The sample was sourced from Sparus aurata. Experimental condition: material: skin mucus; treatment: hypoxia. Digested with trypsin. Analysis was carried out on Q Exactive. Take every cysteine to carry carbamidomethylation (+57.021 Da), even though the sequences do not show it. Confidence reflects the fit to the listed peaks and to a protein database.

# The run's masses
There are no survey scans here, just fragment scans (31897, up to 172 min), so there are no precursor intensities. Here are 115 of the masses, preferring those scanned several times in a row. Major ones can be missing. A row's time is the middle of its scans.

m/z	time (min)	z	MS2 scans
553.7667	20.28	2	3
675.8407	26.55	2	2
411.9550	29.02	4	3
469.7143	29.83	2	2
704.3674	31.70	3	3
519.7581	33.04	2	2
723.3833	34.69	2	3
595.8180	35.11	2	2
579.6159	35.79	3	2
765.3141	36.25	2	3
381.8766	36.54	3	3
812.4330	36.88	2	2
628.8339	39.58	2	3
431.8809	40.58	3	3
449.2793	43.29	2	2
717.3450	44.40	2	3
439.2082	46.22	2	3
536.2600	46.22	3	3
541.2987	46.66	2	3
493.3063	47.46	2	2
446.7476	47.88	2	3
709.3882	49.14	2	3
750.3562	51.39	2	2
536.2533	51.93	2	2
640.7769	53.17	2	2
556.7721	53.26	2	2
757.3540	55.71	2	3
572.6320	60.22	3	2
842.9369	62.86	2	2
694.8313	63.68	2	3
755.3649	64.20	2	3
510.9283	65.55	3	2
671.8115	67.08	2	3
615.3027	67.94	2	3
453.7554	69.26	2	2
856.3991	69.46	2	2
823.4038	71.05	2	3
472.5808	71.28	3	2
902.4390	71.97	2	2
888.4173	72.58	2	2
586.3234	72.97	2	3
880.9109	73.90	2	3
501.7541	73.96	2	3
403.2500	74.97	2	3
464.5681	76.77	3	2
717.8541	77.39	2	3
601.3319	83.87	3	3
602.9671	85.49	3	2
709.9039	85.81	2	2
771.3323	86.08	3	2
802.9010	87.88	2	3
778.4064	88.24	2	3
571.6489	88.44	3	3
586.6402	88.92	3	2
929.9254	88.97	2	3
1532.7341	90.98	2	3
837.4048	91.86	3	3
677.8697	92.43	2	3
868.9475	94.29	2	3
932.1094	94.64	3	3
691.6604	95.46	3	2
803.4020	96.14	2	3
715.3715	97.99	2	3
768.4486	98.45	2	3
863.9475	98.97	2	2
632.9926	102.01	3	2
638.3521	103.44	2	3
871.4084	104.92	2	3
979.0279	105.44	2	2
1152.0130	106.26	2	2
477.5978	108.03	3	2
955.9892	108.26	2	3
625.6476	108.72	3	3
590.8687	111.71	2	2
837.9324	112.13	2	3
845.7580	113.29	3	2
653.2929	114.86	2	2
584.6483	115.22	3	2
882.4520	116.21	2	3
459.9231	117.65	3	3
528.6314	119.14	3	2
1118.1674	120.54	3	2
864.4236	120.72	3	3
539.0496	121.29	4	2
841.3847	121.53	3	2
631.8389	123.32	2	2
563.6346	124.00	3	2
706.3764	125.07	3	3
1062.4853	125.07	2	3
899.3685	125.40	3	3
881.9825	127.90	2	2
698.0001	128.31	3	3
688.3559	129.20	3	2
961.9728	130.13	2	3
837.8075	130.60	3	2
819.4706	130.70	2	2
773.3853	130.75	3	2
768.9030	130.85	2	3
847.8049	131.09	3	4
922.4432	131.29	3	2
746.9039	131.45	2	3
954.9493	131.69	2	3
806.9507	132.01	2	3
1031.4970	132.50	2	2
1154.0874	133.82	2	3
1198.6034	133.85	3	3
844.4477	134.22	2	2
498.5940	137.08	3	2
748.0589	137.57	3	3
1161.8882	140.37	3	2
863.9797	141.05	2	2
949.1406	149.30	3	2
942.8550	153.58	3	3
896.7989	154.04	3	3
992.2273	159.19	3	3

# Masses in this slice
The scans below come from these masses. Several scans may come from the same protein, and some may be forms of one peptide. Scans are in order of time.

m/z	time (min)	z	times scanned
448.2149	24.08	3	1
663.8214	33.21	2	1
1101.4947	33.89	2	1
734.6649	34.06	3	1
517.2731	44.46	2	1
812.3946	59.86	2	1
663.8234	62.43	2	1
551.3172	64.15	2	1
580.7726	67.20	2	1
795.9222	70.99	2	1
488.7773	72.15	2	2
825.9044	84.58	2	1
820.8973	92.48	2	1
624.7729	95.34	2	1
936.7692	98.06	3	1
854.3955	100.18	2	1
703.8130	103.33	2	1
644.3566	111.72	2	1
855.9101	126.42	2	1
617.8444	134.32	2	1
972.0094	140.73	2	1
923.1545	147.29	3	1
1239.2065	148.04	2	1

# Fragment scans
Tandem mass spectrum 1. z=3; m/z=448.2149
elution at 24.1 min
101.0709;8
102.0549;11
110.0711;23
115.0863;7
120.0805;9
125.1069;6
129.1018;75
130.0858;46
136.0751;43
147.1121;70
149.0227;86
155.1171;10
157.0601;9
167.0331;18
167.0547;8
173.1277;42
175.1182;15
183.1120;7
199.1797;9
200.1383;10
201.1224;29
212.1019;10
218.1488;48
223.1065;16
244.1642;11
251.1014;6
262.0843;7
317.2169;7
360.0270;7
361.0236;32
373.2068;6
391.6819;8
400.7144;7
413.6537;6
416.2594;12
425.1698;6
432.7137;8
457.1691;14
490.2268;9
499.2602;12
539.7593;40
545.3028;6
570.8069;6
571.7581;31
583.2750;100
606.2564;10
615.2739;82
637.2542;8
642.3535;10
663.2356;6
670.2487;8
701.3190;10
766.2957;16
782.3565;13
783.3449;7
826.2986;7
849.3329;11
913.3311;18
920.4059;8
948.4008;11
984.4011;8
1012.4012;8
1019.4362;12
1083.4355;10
Candidate: LSYDRDEM(+15.99)VAK
Match probability: 0.99
Peaks accounted for: imm. E (102.0549), y1-H2O (129.1018), y1-NH3 (130.0858), imm. Y (136.0751), y1 (147.1121), a2 (173.1277), b2-H2O (183.1120), y2-H2O (200.1383), b2 (201.1224), y2 (218.1488), y3 (317.2169), y7-CH4SO^2 (400.7144), y7^2 (432.7137), y8^2 (490.2268), y9-CH4SO^2 (539.7593), y9^2 (571.7581), y10-CH4SO^2 (583.2750), y10^2 (615.2739)

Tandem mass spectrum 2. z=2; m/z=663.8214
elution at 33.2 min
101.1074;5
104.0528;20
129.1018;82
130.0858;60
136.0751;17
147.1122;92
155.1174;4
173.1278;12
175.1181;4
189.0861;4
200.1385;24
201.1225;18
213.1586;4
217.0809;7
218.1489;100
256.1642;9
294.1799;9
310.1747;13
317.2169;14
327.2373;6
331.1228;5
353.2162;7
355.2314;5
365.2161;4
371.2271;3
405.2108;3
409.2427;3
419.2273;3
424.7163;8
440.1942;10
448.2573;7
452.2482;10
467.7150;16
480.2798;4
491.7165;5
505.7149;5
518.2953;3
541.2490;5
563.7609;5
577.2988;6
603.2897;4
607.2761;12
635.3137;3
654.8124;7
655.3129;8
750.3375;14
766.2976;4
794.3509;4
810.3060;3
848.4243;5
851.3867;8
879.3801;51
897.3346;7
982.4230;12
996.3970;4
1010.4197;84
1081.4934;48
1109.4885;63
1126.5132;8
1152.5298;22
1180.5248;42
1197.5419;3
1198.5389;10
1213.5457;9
Compared with scan 1, the neutral mass is about 15.99 Da lighter. Recurring here: scan 1's b2, y1, y2 and y3. Moved by the same mass, divided by the ion's charge: scan 1's y7^2 to 424.7163, y9^2 to 563.7609, y10^2 to 607.2761.
Candidate: LSYDRDEMVAK
Match probability: 0.99
Peaks accounted for: imm. K (101.1074), imm. M (104.0528), y1-H2O (129.1018), y1-NH3 (130.0858), imm. Y (136.0751), y1 (147.1122), a2 (173.1278), y2-H2O (200.1385), b2 (201.1225), y2 (218.1489), y3 (317.2169), y7^2 (424.7163), b7^2 (440.1942), y4 (448.2573), b8^2 (505.7149), y9^2 (563.7609), y5 (577.2988), y10^2 (607.2761), b5 (635.3137), prec-H2O^2 (654.8124), prec-H2O^2 13C (655.3129), b6 (750.3375), y7 (848.4243), a7 (851.3867), b7 (879.3801), a8 (982.4230), b8 (1010.4197), a9 (1081.4934), b9 (1109.4885), y9 (1126.5132), a10 (1152.5298), b10 (1180.5248), y10 (1213.5457)

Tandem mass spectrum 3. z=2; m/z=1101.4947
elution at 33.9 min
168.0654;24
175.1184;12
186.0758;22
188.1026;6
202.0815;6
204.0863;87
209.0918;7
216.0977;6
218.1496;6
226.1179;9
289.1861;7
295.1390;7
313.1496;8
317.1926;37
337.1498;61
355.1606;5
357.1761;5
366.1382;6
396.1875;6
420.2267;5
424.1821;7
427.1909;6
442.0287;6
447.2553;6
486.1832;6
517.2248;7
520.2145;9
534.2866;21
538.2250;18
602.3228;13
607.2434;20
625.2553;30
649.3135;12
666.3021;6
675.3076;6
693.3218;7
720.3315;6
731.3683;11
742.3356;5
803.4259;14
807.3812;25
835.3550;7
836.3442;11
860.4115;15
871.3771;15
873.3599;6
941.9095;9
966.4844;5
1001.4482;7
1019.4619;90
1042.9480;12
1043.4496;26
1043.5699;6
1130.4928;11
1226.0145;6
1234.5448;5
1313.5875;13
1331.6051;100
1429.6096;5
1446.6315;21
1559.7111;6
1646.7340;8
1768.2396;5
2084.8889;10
Candidate: EPQSNSLDPSQPDGTDSGTAAK
Match probability: 0.99
Peaks accounted for: internal QS-CO (188.1026), internal SN (202.0815), b2-H2O (209.0918), internal QS (216.0977), y2 (218.1496), internal PQ (226.1179), y3 (289.1861), internal PQS-H2O (295.1390), internal PQS (313.1496), b3-H2O (337.1498), b3 (355.1606), b4-H2O (424.1821), internal PQSN (427.1909), y5 (447.2553), internal PDGTD (486.1832), y6 (534.2866), b5-H2O (538.2250), b6-H2O (625.2553), y7 (649.3135), y14^2 (666.3021), y9 (807.3812), b8 (871.3771), y11-H2O (1001.4482), y11 (1019.4619), y12-NH3 (1130.4928), y13 (1234.5448), y14-H2O (1313.5875), y14 (1331.6051), y15-NH3 (1429.6096), y15 (1446.6315), y16 (1559.7111), y17 (1646.7340)

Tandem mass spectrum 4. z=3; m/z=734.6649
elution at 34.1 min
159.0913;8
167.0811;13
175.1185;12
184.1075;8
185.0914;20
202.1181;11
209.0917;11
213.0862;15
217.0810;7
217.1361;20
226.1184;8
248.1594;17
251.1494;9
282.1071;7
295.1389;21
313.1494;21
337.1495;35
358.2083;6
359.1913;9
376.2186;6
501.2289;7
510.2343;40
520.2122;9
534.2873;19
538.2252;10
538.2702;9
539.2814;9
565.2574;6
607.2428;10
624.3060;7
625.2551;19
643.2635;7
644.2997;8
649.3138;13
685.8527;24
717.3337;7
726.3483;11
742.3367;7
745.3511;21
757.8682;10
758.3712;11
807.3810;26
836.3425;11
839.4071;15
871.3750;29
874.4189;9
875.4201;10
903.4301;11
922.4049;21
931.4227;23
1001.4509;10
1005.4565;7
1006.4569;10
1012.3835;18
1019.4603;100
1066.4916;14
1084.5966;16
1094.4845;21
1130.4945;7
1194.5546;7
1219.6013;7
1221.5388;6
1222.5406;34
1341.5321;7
The same neutral mass as scan 3, at another charge and at about the same time. Recurring here: that scan's b8, y6, y7, y9 and y11.
Candidate: EPQSNSLDPSQPDGTDSGTAAK
Match probability: 0.90
Peaks accounted for: b2-H2O (209.0917), internal PQS-H2O (295.1389), internal PQS (313.1494), b3-H2O (337.1495), y11-H2O^2 (501.2289), y11^2 (510.2343), y6 (534.2873), b5-H2O (538.2252), y12-H2O^2 (565.2574), b6-H2O (625.2551), b6 (643.2635), y7 (649.3138), y9 (807.3810), b8 (871.3750), y10 (922.4049), y11-H2O (1001.4509), y11 (1019.4603), y12-NH3 (1130.4945)
Likely co-fragmented peptide: SRAEAETWYQTK (2+, m/z 735.35): y2 (248.1594), y3 (376.2186), y4 (539.2814), b6 (644.2997), b8 (931.4227), b9 (1094.4845), b10 (1222.5406)

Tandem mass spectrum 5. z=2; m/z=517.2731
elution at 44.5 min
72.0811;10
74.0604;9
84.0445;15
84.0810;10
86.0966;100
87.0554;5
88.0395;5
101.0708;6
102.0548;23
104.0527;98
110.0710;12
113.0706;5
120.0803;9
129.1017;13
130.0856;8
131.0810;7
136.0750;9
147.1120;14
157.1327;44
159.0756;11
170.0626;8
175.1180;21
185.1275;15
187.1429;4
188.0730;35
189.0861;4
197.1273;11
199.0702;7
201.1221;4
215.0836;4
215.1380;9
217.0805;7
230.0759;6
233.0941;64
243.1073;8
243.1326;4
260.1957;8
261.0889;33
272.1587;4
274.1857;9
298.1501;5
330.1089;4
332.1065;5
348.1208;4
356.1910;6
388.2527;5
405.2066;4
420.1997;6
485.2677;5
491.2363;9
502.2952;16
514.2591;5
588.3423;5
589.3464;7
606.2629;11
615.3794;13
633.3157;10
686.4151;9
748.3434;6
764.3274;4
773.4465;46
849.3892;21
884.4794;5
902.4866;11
Candidate: MESALNQLK
Match probability: 0.99
Peaks accounted for: imm. E-H2O (84.0445), imm. K-NH3 (84.0810), imm. L/I (86.0966), imm. N (87.0554), imm. Q (101.0708), imm. E (102.0548), imm. M (104.0527), y1-H2O (129.1017), y1-NH3 (130.0856), internal SA-CO (131.0810), y1 (147.1120), internal AL-CO (157.1327), internal SA (159.0756), internal AL (185.1275), internal ES-CO (189.0861), internal ES-H2O (199.0702), internal ES (217.0805), a2 (233.0941), internal NQ (243.1073), y2 (260.1957), b2 (261.0889), internal SAL (272.1587), b3-H2O (330.1089), b3 (348.1208), internal LNQ (356.1910), y3 (388.2527), y4-NH3 (485.2677), y4 (502.2952), y5 (615.3794), y6 (686.4151), y7 (773.4465), y8-H2O (884.4794), y8 (902.4866)

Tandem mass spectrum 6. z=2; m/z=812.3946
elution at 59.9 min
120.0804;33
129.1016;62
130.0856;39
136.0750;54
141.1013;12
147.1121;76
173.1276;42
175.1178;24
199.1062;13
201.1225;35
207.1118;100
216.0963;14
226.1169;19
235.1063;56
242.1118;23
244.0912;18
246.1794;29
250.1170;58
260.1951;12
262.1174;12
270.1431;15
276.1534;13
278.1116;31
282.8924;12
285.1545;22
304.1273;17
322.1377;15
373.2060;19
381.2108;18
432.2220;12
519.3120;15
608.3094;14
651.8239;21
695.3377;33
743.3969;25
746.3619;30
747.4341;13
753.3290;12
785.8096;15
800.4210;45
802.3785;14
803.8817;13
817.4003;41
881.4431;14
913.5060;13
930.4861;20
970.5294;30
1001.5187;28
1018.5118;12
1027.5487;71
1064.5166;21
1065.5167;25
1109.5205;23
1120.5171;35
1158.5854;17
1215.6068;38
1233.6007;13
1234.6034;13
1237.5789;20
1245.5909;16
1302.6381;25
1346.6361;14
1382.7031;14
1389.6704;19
Candidate: SFSSGMGGLGSHSSVVK
Match probability: 0.99
Peaks accounted for: imm. F (120.0804), y1-H2O (129.1016), y1-NH3 (130.0856), y1 (147.1121), a2 (207.1118), b2 (235.1063), y2 (246.1794), internal GGLG (285.1545), b3-H2O (304.1273), b3 (322.1377), internal SSVV (373.2060), y5 (519.3120), y13^2 (608.3094), y14^2 (651.8239), y15^2 (695.3377), y7 (743.3969), y8 (800.4210), prec-NH3^2 (803.8817), y9 (913.5060), y10 (970.5294), y11 (1027.5487), y12 (1158.5854), y13 (1215.6068), y14 (1302.6381), y15 (1389.6704)

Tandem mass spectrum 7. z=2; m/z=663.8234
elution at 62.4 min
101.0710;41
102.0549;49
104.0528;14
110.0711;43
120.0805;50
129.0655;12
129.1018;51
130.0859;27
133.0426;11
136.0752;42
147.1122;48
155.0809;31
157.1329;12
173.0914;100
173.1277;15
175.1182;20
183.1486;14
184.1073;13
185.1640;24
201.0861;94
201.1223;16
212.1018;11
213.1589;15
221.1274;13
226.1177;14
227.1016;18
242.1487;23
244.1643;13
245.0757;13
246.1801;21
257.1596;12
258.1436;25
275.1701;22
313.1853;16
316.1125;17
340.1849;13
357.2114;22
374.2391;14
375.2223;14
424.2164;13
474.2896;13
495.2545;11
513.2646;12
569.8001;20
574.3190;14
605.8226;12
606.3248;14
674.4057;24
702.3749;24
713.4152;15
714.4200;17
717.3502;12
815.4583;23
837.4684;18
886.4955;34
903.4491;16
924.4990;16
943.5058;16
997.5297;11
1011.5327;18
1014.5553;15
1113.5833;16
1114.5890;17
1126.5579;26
Candidate: AEDSSYSLVEVK
Match probability: 0.99
Peaks accounted for: imm. E (102.0549), y1-H2O (129.1018), y1-NH3 (130.0859), imm. Y (136.0752), y1 (147.1122), a2 (173.0914), b2 (201.0861), y2 (246.1801), b3 (316.1125), y3-H2O (357.2114), y3 (375.2223), y4 (474.2896), y6 (674.4057), y7 (837.4684), y8 (924.4990), y9 (1011.5327), y10 (1126.5579)
Likely co-fragmented peptide: EAIQAIQAEVQK (2+, m/z 664.37): y2 (275.1701), y3 (374.2391), b5 (513.2646), y5 (574.3190), y6 (702.3749), y7 (815.4583), y8 (886.4955), y9 (1014.5553)

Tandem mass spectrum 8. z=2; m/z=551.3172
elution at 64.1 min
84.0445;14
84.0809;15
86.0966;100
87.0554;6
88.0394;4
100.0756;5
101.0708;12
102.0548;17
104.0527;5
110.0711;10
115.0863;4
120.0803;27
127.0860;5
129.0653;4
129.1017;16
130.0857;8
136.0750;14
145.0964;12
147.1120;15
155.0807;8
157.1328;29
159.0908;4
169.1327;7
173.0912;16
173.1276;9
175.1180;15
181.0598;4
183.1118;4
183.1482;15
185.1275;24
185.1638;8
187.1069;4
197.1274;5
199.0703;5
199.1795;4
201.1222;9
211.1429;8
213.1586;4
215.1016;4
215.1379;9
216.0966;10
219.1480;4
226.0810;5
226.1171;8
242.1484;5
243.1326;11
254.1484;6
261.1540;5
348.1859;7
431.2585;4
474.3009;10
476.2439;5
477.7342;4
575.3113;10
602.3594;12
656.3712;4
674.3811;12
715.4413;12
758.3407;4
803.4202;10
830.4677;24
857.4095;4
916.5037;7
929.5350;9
Candidate: ATVDLQTVVR
Match probability: 0.99
Peaks accounted for: imm. Q-NH3 (84.0445), imm. L/I (86.0966), imm. D (88.0394), imm. Q (101.0708), a2 (145.0964), b2-H2O (155.0807), b2 (173.0912), y1 (175.1180), b3-H2O (254.1484), y4 (474.3009), y5 (602.3594), y6 (715.4413), y7 (830.4677), y8 (929.5350)

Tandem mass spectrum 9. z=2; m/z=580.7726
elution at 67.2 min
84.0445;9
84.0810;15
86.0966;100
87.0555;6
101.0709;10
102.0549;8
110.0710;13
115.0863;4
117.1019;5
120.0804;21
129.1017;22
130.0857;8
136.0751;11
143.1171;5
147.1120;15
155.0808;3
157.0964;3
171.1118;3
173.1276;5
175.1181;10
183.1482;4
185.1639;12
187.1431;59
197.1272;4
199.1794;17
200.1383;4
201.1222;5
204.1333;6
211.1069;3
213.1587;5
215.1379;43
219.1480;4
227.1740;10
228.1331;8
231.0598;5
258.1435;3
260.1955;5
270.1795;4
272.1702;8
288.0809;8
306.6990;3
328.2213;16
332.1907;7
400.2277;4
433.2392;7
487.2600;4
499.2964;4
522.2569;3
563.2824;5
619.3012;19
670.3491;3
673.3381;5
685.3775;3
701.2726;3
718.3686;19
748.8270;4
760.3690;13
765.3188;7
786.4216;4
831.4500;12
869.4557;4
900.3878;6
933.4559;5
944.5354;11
Candidate: DDGLSWSQPR
Match probability: 0.99
Peaks accounted for: imm. Q-NH3 (84.0445), imm. L/I (86.0966), imm. Q (101.0709), y1 (175.1181), b2 (231.0598), internal GLS (258.1435), y2 (272.1702), b3 (288.0809), y3 (400.2277), y4 (487.2600), y5 (673.3381), y6 (760.3690)

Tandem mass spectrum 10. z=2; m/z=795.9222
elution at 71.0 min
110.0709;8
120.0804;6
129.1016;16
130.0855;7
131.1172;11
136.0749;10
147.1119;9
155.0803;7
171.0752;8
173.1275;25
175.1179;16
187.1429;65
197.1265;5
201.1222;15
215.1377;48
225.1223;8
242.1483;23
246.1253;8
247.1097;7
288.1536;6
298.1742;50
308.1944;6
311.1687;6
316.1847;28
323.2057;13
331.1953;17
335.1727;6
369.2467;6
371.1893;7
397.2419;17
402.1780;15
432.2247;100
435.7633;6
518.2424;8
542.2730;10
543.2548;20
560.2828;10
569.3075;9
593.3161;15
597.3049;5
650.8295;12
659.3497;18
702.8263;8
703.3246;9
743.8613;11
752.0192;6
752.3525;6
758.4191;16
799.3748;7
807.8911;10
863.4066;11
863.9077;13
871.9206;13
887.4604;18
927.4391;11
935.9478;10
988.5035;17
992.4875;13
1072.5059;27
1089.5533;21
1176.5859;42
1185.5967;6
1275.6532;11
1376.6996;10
Candidate: TLTVSTTEVVQPGMK
Match probability: 0.99
Peaks accounted for: y1-H2O (129.1016), y1-NH3 (130.0855), y1 (147.1119), internal PG (155.0803), internal TV-CO (173.1275), a2 (187.1429), b2-H2O (197.1265), internal TV (201.1222), b2 (215.1377), internal TVS (288.1536), b3-H2O (298.1742), b3 (316.1847), y3 (335.1727), b4-H2O (397.2419), y4 (432.2247), y5-NH3 (543.2548), y5 (560.2828), y6 (659.3497), y7 (758.4191), y8 (887.4604), y9 (988.5035), y10 (1089.5533), y11 (1176.5859), y12 (1275.6532), y13 (1376.6996)

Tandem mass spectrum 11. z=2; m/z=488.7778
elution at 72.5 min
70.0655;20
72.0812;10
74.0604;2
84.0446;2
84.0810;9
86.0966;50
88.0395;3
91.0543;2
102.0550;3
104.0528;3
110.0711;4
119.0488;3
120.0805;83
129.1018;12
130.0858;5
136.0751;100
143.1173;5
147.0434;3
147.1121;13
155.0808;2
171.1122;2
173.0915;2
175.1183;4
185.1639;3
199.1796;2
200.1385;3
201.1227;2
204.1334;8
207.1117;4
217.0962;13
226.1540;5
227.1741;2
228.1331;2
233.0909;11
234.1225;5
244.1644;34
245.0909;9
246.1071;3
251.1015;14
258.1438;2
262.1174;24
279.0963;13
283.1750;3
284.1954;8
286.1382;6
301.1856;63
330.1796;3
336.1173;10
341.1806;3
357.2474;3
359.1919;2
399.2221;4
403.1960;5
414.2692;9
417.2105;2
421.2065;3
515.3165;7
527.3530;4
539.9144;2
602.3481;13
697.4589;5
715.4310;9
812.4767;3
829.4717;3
Candidate: YDGIILPGK with an M+1 precursor
Match probability: 0.90
Peaks accounted for: imm. P (70.0655), imm. K-NH3 (84.0810), imm. L/I (86.0966), imm. D (88.0395), y1-H2O (129.1018), y1-NH3 (130.0858), imm. Y (136.0751), internal GI-CO (143.1173), y1 (147.1121), internal PG (155.0808), internal GI (171.1122), internal II-CO (199.1796), y2 (204.1334), internal II (227.1741), a2 (251.1015), b2 (279.0963), y3-H2O (283.1750), internal GII (284.1954), internal DGI (286.1382), y3 (301.1856), b3 (336.1173), internal DGII (399.2221), y4 (414.2692), y5 (527.3530), y7 (697.4589), y8 (812.4767)

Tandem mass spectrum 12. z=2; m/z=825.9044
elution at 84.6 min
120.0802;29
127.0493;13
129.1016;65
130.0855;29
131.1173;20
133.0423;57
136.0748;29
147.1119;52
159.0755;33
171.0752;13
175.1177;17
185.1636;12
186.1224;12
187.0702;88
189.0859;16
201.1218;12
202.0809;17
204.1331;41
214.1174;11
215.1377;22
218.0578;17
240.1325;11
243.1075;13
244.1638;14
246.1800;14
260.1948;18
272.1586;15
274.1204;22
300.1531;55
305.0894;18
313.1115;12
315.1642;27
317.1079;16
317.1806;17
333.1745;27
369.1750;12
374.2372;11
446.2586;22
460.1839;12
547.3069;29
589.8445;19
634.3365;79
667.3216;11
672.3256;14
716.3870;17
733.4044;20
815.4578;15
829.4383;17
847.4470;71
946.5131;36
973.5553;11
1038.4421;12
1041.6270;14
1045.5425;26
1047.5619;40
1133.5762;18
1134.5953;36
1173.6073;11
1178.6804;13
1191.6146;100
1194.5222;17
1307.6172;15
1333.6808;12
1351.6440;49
Candidate: DALCGSTVNVSTLEGK
Match probability: 0.99
Peaks accounted for: y1-H2O (129.1016), y1-NH3 (130.0855), imm. C(cam) (133.0423), y1 (147.1119), a2 (159.0755), internal ST-H2O (171.0752), y2-H2O (186.1224), b2 (187.0702), internal ST (189.0859), internal TV (201.1218), y2 (204.1331), internal VN (214.1174), internal TL (215.1377), internal CG (218.0578), a3 (272.1586), internal LC (274.1204), b3 (300.1531), internal CGS (305.0894), y3-H2O (315.1642), y3 (333.1745), y4 (446.2586), b4 (460.1839), y5 (547.3069), y6 (634.3365), y13-H2O^2 (667.3216), y7 (733.4044), y8-H2O (829.4383), y8 (847.4470), y9 (946.5131), y10 (1047.5619), y11 (1134.5953), y12-H2O (1173.6073), y12 (1191.6146), y13 (1351.6440)

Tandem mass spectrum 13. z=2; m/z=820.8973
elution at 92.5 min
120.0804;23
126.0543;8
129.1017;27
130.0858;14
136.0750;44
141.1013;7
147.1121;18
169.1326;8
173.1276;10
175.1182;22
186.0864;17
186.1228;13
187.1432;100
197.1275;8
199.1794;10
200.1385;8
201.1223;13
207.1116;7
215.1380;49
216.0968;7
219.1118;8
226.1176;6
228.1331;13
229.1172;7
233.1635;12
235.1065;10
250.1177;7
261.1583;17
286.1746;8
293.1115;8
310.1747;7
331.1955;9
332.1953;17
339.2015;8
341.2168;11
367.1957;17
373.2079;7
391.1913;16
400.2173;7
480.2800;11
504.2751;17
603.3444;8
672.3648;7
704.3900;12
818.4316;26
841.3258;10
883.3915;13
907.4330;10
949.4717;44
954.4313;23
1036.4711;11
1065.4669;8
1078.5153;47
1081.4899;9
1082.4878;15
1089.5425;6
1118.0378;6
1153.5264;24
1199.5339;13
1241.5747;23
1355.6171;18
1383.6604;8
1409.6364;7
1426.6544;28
Candidate: TIANYEMNTVLSER
Match probability: 0.99
Peaks accounted for: imm. Y (136.0750), internal TV-CO (173.1276), y1 (175.1182), internal AN (186.0864), a2 (187.1432), b2-H2O (197.1275), internal TV (201.1223), b2 (215.1380), internal NT (216.0968), b3 (286.1746), internal YE (293.1115), y3 (391.1913), b4 (400.2173), y4 (504.2751), y5 (603.3444), y6 (704.3900), y7 (818.4316), y8 (949.4717), y9 (1078.5153), y10 (1241.5747), y11 (1355.6171), y12-NH3 (1409.6364), y12 (1426.6544)

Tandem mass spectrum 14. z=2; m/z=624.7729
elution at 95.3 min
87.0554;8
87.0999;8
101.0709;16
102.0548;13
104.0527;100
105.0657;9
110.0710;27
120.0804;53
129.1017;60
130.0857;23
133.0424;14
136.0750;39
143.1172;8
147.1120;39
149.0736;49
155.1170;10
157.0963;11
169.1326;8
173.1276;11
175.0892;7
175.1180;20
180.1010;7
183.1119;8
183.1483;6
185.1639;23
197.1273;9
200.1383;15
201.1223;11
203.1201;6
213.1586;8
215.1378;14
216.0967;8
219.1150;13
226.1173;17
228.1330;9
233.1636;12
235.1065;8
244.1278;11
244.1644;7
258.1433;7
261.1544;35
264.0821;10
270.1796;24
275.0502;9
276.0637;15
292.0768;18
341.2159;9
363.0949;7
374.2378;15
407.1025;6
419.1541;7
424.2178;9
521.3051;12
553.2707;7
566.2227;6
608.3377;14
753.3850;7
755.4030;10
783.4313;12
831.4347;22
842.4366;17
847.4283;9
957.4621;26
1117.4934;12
Candidate: MCDSFSFLNK
Match probability: 0.99
Peaks accounted for: imm. N (87.0554), imm. M (104.0527), imm. F (120.0804), y1-H2O (129.1017), y1-NH3 (130.0857), imm. C(cam) (133.0424), y1 (147.1120), y2-NH3 (244.1278), y2 (261.1544), a2 (264.0821), b2 (292.0768), internal CDS (363.0949), y3 (374.2378), b3 (407.1025), y4 (521.3051), y5 (608.3377), y6 (755.4030), y7 (842.4366), y8 (957.4621), y9 (1117.4934)

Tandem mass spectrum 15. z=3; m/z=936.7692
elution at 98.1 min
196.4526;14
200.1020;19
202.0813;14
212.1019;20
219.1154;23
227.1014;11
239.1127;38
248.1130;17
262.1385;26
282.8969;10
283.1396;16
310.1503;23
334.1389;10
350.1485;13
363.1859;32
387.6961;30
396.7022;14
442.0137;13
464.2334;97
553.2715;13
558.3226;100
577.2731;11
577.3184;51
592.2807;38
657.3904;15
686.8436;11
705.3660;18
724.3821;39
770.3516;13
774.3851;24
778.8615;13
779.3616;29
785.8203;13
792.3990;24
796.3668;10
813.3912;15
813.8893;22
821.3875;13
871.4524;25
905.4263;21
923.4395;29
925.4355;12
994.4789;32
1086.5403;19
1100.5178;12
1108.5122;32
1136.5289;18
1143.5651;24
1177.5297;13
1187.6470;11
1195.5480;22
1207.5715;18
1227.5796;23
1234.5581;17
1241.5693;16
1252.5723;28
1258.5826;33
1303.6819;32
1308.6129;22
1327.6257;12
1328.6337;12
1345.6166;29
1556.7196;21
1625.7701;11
Candidate: HTAPGQLSMANSGPNSN(+0.98)GSQFFITTDK
Match probability: 0.98
Peaks accounted for: internal NS (202.0813), internal PN (212.1019), b2 (239.1127), y2 (262.1385), internal PGQ (283.1396), b3 (310.1503), y3 (363.1859), b8-H2O^2 (387.6961), b8^2 (396.7022), y5 (577.3184), b6 (592.2807), b7 (705.3660), y6 (724.3821), y14-NH3^2 (770.3516), b8-H2O (774.3851), y14^2 (778.8615), b8 (792.3990), y7 (871.4524), b9-H2O (905.4263), b9 (923.4395), b10 (994.4789), y9 (1086.5403), b11 (1108.5122), y10 (1143.5651), b12-H2O (1177.5297), b12 (1195.5480), b13-H2O (1234.5581), y11-NH3 (1241.5693), b13 (1252.5723), y11 (1258.5826), y12-H2O (1327.6257), y12-H2O 13C (1328.6337), y12 (1345.6166), y14 (1556.7196)

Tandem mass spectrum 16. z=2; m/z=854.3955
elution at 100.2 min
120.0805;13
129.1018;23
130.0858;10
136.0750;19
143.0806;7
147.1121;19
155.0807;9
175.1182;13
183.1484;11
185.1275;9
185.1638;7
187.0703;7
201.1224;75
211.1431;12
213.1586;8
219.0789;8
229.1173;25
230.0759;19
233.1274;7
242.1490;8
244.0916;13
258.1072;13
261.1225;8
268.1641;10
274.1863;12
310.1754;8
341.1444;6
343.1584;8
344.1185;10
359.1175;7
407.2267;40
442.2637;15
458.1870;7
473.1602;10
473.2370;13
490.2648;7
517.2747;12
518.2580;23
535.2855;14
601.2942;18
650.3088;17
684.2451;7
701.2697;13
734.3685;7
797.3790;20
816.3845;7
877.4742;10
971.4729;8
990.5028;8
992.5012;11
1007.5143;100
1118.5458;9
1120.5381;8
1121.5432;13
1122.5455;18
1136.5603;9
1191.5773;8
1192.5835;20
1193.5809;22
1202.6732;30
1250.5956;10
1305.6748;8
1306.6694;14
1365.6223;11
Candidate: DINDNEPLFDQPYK
Match probability: 0.99
Peaks accounted for: imm. F (120.0805), y1-H2O (129.1018), y1-NH3 (130.0858), imm. Y (136.0750), y1 (147.1121), internal PL-CO (183.1484), a2 (201.1224), internal PL (211.1431), b2 (229.1173), internal ND (230.0759), internal PY-CO (233.1274), internal NE (244.0916), internal PY (261.1225), y2 (310.1754), internal NEP (341.1444), b3 (343.1584), internal NDN (344.1185), internal DNE (359.1175), y3 (407.2267), b4 (458.1870), internal NDNE (473.1602), internal PLFD (473.2370), y4-H2O (517.2747), y4-NH3 (518.2580), y4 (535.2855), internal PLFDQ (601.2942), y5 (650.3088), b6-NH3 (684.2451), b6 (701.2697), y6 (797.3790), y8 (1007.5143), y9-H2O (1118.5458), y9 (1136.5603), y10 (1250.5956), y11 (1365.6223)

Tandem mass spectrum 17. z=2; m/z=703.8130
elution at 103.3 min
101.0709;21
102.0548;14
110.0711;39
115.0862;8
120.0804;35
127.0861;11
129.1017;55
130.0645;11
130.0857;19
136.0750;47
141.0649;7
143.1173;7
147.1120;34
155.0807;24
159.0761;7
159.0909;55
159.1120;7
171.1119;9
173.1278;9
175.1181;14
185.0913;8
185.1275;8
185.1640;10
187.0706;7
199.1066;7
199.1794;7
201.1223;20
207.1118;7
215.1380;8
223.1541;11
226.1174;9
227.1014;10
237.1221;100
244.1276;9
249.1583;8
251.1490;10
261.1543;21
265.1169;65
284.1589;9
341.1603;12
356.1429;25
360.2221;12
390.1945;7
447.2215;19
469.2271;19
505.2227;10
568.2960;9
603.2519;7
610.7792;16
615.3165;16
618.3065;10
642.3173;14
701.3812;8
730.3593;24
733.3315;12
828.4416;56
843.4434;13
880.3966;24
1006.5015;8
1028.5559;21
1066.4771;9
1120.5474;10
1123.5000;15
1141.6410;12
Candidate: ADPGWFDIDENK
Match probability: 0.99
Peaks accounted for: imm. E (102.0548), imm. F (120.0804), y1-H2O (129.1017), y1-NH3 (130.0857), y1 (147.1120), a2 (159.0761), imm. W (159.0909), b2 (187.0706), y2-NH3 (244.1276), y2 (261.1543), internal PGW (341.1603), y3 (390.1945), y4 (505.2227), internal PGWFD (603.2519), y10^2 (610.7792), y5 (618.3065), y6 (733.3315), y7 (880.3966), y8 (1066.4771), y9 (1123.5000)
Likely co-fragmented peptide: TYISLPEEIVNK (2+, m/z 703.38): b2 (265.1169), y3 (360.2221), y7 (828.4416), y9 (1028.5559), y10 (1141.6410)

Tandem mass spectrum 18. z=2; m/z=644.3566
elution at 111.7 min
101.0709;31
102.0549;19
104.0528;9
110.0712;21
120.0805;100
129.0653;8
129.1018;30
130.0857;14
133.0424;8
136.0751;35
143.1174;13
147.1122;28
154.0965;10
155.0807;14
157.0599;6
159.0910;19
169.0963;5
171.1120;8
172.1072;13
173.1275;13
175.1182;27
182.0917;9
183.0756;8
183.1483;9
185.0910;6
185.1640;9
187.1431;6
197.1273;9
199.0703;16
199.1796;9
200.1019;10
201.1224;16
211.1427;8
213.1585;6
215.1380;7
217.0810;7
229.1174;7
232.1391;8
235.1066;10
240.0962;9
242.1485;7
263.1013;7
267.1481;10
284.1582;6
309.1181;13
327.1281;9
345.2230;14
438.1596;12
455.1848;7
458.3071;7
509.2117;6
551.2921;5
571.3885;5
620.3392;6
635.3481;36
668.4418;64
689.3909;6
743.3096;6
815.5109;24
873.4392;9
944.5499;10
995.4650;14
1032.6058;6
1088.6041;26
Candidate: QAGSEFPLILGR
Match probability: 0.99
Peaks accounted for: a1 (101.0709), imm. E (102.0549), imm. F (120.0805), internal AG (129.0653), internal LG-CO (143.1174), internal LG (171.1120), a2 (172.1072), y1 (175.1182), b2-H2O (182.0917), b2-NH3 (183.0756), internal PL-CO (183.1483), internal SE-H2O (199.0703), b2 (200.1019), internal PL (211.1427), internal SE (217.0810), y2 (232.1391), b3-NH3 (240.0962), b4-NH3 (327.1281), y3 (345.2230), b5-H2O (455.1848), y4 (458.3071), y5 (571.3885), prec-H2O^2 (635.3481), y6 (668.4418), y7 (815.5109), y8 (944.5499), y10 (1088.6041)

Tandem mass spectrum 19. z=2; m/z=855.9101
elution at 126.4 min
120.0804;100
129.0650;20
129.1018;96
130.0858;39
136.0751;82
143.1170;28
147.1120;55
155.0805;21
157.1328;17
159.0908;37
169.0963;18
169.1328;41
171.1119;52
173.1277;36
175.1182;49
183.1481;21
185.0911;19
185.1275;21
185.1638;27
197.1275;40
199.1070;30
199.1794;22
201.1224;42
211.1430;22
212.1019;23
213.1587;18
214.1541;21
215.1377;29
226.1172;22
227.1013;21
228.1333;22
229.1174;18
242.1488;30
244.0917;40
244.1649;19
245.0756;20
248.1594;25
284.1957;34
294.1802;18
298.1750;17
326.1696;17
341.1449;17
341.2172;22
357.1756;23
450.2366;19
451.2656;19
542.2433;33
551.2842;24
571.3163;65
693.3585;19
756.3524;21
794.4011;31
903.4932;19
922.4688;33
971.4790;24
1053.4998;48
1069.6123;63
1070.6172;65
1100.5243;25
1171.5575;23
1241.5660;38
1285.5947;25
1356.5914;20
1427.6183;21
Candidate: LGIADGMMQTAATMATK
Match probability: 0.90
Peaks accounted for: y1-H2O (129.1018), y1-NH3 (130.0858), a2 (143.1170), y1 (147.1120), b2 (171.1119), internal GIA (242.1488), internal ADG (244.0917), y2 (248.1594), b3 (284.1957), internal GIAD (357.1756), y4 (450.2366), y5 (551.2842), y7 (693.3585), y8 (794.4011), y9 (922.4688), y10 (1053.4998), y12 (1241.5660), y13 (1356.5914), y14 (1427.6183)

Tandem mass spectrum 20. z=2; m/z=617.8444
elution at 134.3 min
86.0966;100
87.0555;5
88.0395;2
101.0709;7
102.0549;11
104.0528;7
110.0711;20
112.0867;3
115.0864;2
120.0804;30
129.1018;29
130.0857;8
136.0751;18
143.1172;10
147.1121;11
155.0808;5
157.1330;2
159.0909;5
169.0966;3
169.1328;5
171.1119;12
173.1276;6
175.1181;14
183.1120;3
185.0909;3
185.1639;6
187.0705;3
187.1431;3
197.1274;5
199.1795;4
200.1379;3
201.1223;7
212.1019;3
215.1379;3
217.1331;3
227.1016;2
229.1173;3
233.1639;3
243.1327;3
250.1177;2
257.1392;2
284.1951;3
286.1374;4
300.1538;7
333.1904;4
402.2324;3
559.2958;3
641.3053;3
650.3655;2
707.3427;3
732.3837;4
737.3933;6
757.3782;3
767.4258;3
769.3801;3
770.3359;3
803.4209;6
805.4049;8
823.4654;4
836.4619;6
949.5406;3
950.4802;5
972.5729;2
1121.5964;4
Candidate: LGEVVSFGLWK
Match probability: 0.99
Peaks accounted for: imm. L/I (86.0966), imm. E (102.0549), imm. F (120.0804), y1-H2O (129.1018), y1-NH3 (130.0857), a2 (143.1172), y1 (147.1121), imm. W (159.0909), b2 (171.1119), internal GE (187.0705), internal EV-CO (201.1223), internal EV (229.1173), internal GEV (286.1374), b3 (300.1538), y2 (333.1904), y5 (650.3655), b7 (732.3837), y6 (737.3933), y7 (836.4619), y10 (1121.5964)

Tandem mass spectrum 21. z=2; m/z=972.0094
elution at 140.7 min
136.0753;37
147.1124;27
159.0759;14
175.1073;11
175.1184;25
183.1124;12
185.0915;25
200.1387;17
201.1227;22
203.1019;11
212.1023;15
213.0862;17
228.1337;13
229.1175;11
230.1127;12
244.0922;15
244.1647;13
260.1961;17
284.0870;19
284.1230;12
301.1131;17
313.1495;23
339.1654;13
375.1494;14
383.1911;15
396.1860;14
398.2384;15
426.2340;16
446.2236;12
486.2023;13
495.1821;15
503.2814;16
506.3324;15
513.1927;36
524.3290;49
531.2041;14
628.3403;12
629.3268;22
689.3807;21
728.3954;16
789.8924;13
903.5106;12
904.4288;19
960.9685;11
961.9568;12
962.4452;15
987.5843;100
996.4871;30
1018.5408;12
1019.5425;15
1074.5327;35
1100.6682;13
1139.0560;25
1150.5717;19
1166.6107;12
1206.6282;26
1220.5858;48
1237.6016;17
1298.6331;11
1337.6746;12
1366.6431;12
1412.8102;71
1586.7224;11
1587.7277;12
Candidate: EGDQTPTNIPADVVFVLK
Match probability: 0.90
Peaks accounted for: y1 (147.1124), a2 (159.0759), y2 (260.1961), b3-H2O (284.0870), internal PAD (284.1230), internal GDQ (301.1131), internal PTN (313.1495), internal PADV (383.1911), internal PTNI (426.2340), y4 (506.3324), b5-H2O (513.1927), b5 (531.2041), internal PADVVF (629.3268), y9 (987.5843), y10 (1100.6682), y13 (1412.8102)
Likely co-fragmented peptide: QVQGYESPEFMNLFPR (2+, m/z 971.46): y1 (175.1184), b2 (228.1337), y9 (1150.5717), y10 (1237.6016), y11 (1366.6431), y13 (1586.7224)

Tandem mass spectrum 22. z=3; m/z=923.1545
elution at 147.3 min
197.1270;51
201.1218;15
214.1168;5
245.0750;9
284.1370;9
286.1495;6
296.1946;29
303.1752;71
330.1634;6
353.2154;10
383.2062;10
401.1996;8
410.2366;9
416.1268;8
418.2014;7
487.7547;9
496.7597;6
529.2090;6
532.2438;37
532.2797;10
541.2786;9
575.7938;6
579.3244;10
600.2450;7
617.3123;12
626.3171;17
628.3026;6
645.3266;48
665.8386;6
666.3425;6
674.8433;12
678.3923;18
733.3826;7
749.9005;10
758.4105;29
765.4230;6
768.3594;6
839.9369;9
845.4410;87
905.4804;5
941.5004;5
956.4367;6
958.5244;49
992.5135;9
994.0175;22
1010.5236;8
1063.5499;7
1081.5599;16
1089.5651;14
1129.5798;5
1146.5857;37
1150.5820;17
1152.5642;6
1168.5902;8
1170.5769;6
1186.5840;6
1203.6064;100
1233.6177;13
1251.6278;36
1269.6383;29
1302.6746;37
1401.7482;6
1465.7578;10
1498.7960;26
Candidate: VPVPWVSGTSASTPVVGGMLSLINDQR
Match probability: 0.95
Peaks accounted for: b2 (197.1270), internal LS (201.1218), internal VGG (214.1168), internal PW (284.1370), y2-NH3 (286.1495), b3 (296.1946), y2 (303.1752), internal PVVG (353.2154), internal VPW (383.2062), internal PVVGG (410.2366), y3 (418.2014), y4 (532.2438), internal PVVGGM (541.2786), b5 (579.3244), y5-NH3 (628.3026), y5 (645.3266), b6 (678.3923), y14^2 (749.9005), y6 (758.4105), b7 (765.4230), y7 (845.4410), b9-H2O (905.4804), y8-NH3 (941.5004), y8 (958.5244), b10-H2O (992.5135), b10 (1010.5236), b11-H2O (1063.5499), b11 (1081.5599), y9 (1089.5651), y10 (1146.5857), b12-H2O (1150.5820), b12 (1168.5902), y11-NH3 (1186.5840), y11 (1203.6064), b13-H2O (1251.6278), b13 (1269.6383), y12 (1302.6746), y13 (1401.7482), b15 (1465.7578), y14 (1498.7960)

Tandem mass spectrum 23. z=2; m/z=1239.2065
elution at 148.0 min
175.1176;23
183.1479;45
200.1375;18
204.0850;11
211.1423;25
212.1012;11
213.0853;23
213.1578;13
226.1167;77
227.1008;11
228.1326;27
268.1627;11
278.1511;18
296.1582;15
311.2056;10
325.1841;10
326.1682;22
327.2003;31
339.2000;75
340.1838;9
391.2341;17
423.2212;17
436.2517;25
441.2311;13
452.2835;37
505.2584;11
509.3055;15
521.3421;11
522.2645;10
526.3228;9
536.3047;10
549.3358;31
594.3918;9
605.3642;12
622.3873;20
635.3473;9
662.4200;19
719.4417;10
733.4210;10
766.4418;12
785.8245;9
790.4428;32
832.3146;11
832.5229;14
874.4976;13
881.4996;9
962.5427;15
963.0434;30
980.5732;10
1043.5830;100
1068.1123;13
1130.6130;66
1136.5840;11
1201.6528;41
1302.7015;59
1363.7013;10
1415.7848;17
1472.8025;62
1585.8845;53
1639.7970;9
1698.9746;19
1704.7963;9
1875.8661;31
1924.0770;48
Candidate: ETLPLPQILGLTASPGVGGATILMK
Match probability: 0.99
Peaks accounted for: internal LP-CO (183.1479), internal LP (211.1423), b2-H2O (213.0853), internal PQ (226.1167), y2 (278.1511), b3-H2O (326.1682), internal LPQ (339.2000), y3 (391.2341), b4-H2O (423.2212), internal PLPQ (436.2517), b4 (441.2311), internal LPQI (452.2835), internal PQILG (509.3055), b5-H2O (536.3047), internal PLPQI (549.3358), y5 (605.3642), internal PQILGL (622.3873), internal PLPQIL (662.4200), y7 (733.4210), y8 (790.4428), b8-H2O (874.4976), y20^2 (962.5427), y20^2 13C (963.0434), y11 (1043.5830), y12 (1130.6130), y13 (1201.6528), y14 (1302.7015), y15 (1415.7848), y16 (1472.8025), y17 (1585.8845), y18 (1698.9746), y20 (1924.0770)

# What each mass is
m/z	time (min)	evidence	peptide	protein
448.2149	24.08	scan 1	LSYDRDEM(+15.99)VAK	TALDO1
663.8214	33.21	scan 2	LSYDRDEMVAK	TALDO1
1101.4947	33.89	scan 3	EPQSNSLDPSQPDGTDSGTAAK	IFIH1
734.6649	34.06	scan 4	EPQSNSLDPSQPDGTDSGTAAK	IFIH1
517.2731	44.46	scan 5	MESALNQLK	TALDO1
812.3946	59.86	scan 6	SFSSGMGGLGSHSSVVK	dnajb1b
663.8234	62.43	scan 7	AEDSSYSLVEVK	IFIH1
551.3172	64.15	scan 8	ATVDLQTVVR	mat2al
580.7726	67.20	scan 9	DDGLSWSQPR	NEU1
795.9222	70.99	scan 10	TLTVSTTEVVQPGMK	dnajb1b
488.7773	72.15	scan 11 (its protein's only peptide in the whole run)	YDGIILPGK with an M+1 precursor	RPL11 (rests on one peptide)
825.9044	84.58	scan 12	DALCGSTVNVSTLEGK	dnajb1b
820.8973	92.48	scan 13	TIANYEMNTVLSER	Complement C3-like (A0A671YCL8)
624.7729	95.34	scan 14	MCDSFSFLNK	IFIH1
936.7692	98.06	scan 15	HTAPGQLSMANSGPNSN(+0.98)GSQFFITTDK	PPIE
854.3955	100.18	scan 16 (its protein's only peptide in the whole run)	DINDNEPLFDQPYK	Cadherin 26, tandem duplicate 1 (A0A671W4A9) (rests on one peptide)
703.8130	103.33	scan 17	ADPGWFDIDENK	TCERG1
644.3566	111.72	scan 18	QAGSEFPLILGR	RTN4IP1
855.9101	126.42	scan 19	LGIADGMMQTAATMATK	RTN4IP1
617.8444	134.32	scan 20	LGEVVSFGLWK	Complement C3-like (A0A671YCL8)
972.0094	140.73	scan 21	EGDQTPTNIPADVVFVLK	dnajb1b
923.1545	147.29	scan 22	VPVPWVSGTSASTPVVGGMLSLINDQR	TPP1
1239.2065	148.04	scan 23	ETLPLPQILGLTASPGVGGATILMK	IFIH1

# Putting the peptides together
- Scans 1, 2 and 5: 2 peptides of Transaldolase (TALDO1, A0A671TRA6). These scans cover residues 12-20 and 112-122 of its 339 residues.
- Scans 3, 4, 7, 14 and 23: 4 peptides of RNA helicase (IFIH1, A0A671Y2L6). These scans cover residues 252-273, 451-475, 588-597 and 772-783 of its 979 residues.
- Scans 6, 10, 12 and 21: 4 peptides of DnaJ heat shock protein family (Hsp40) member B1b (dnajb1b, A0A671WZC5). These scans cover residues 149-165, 231-248 and 272-302 of its 349 residues.
- Scans 13 and 20: 2 peptides of Complement C3-like (LOC115576905, A0A671YCL8). These scans cover residues 202-212 and 1416-1429 of its 1658 residues.
- Scans 18 and 19: 2 peptides of NAD(P)H oxidoreductase RTN4IP1, mitochondrial (RTN4IP1, A0A671VTY9). These scans cover residues 113-124 and 314-330 of its 404 residues.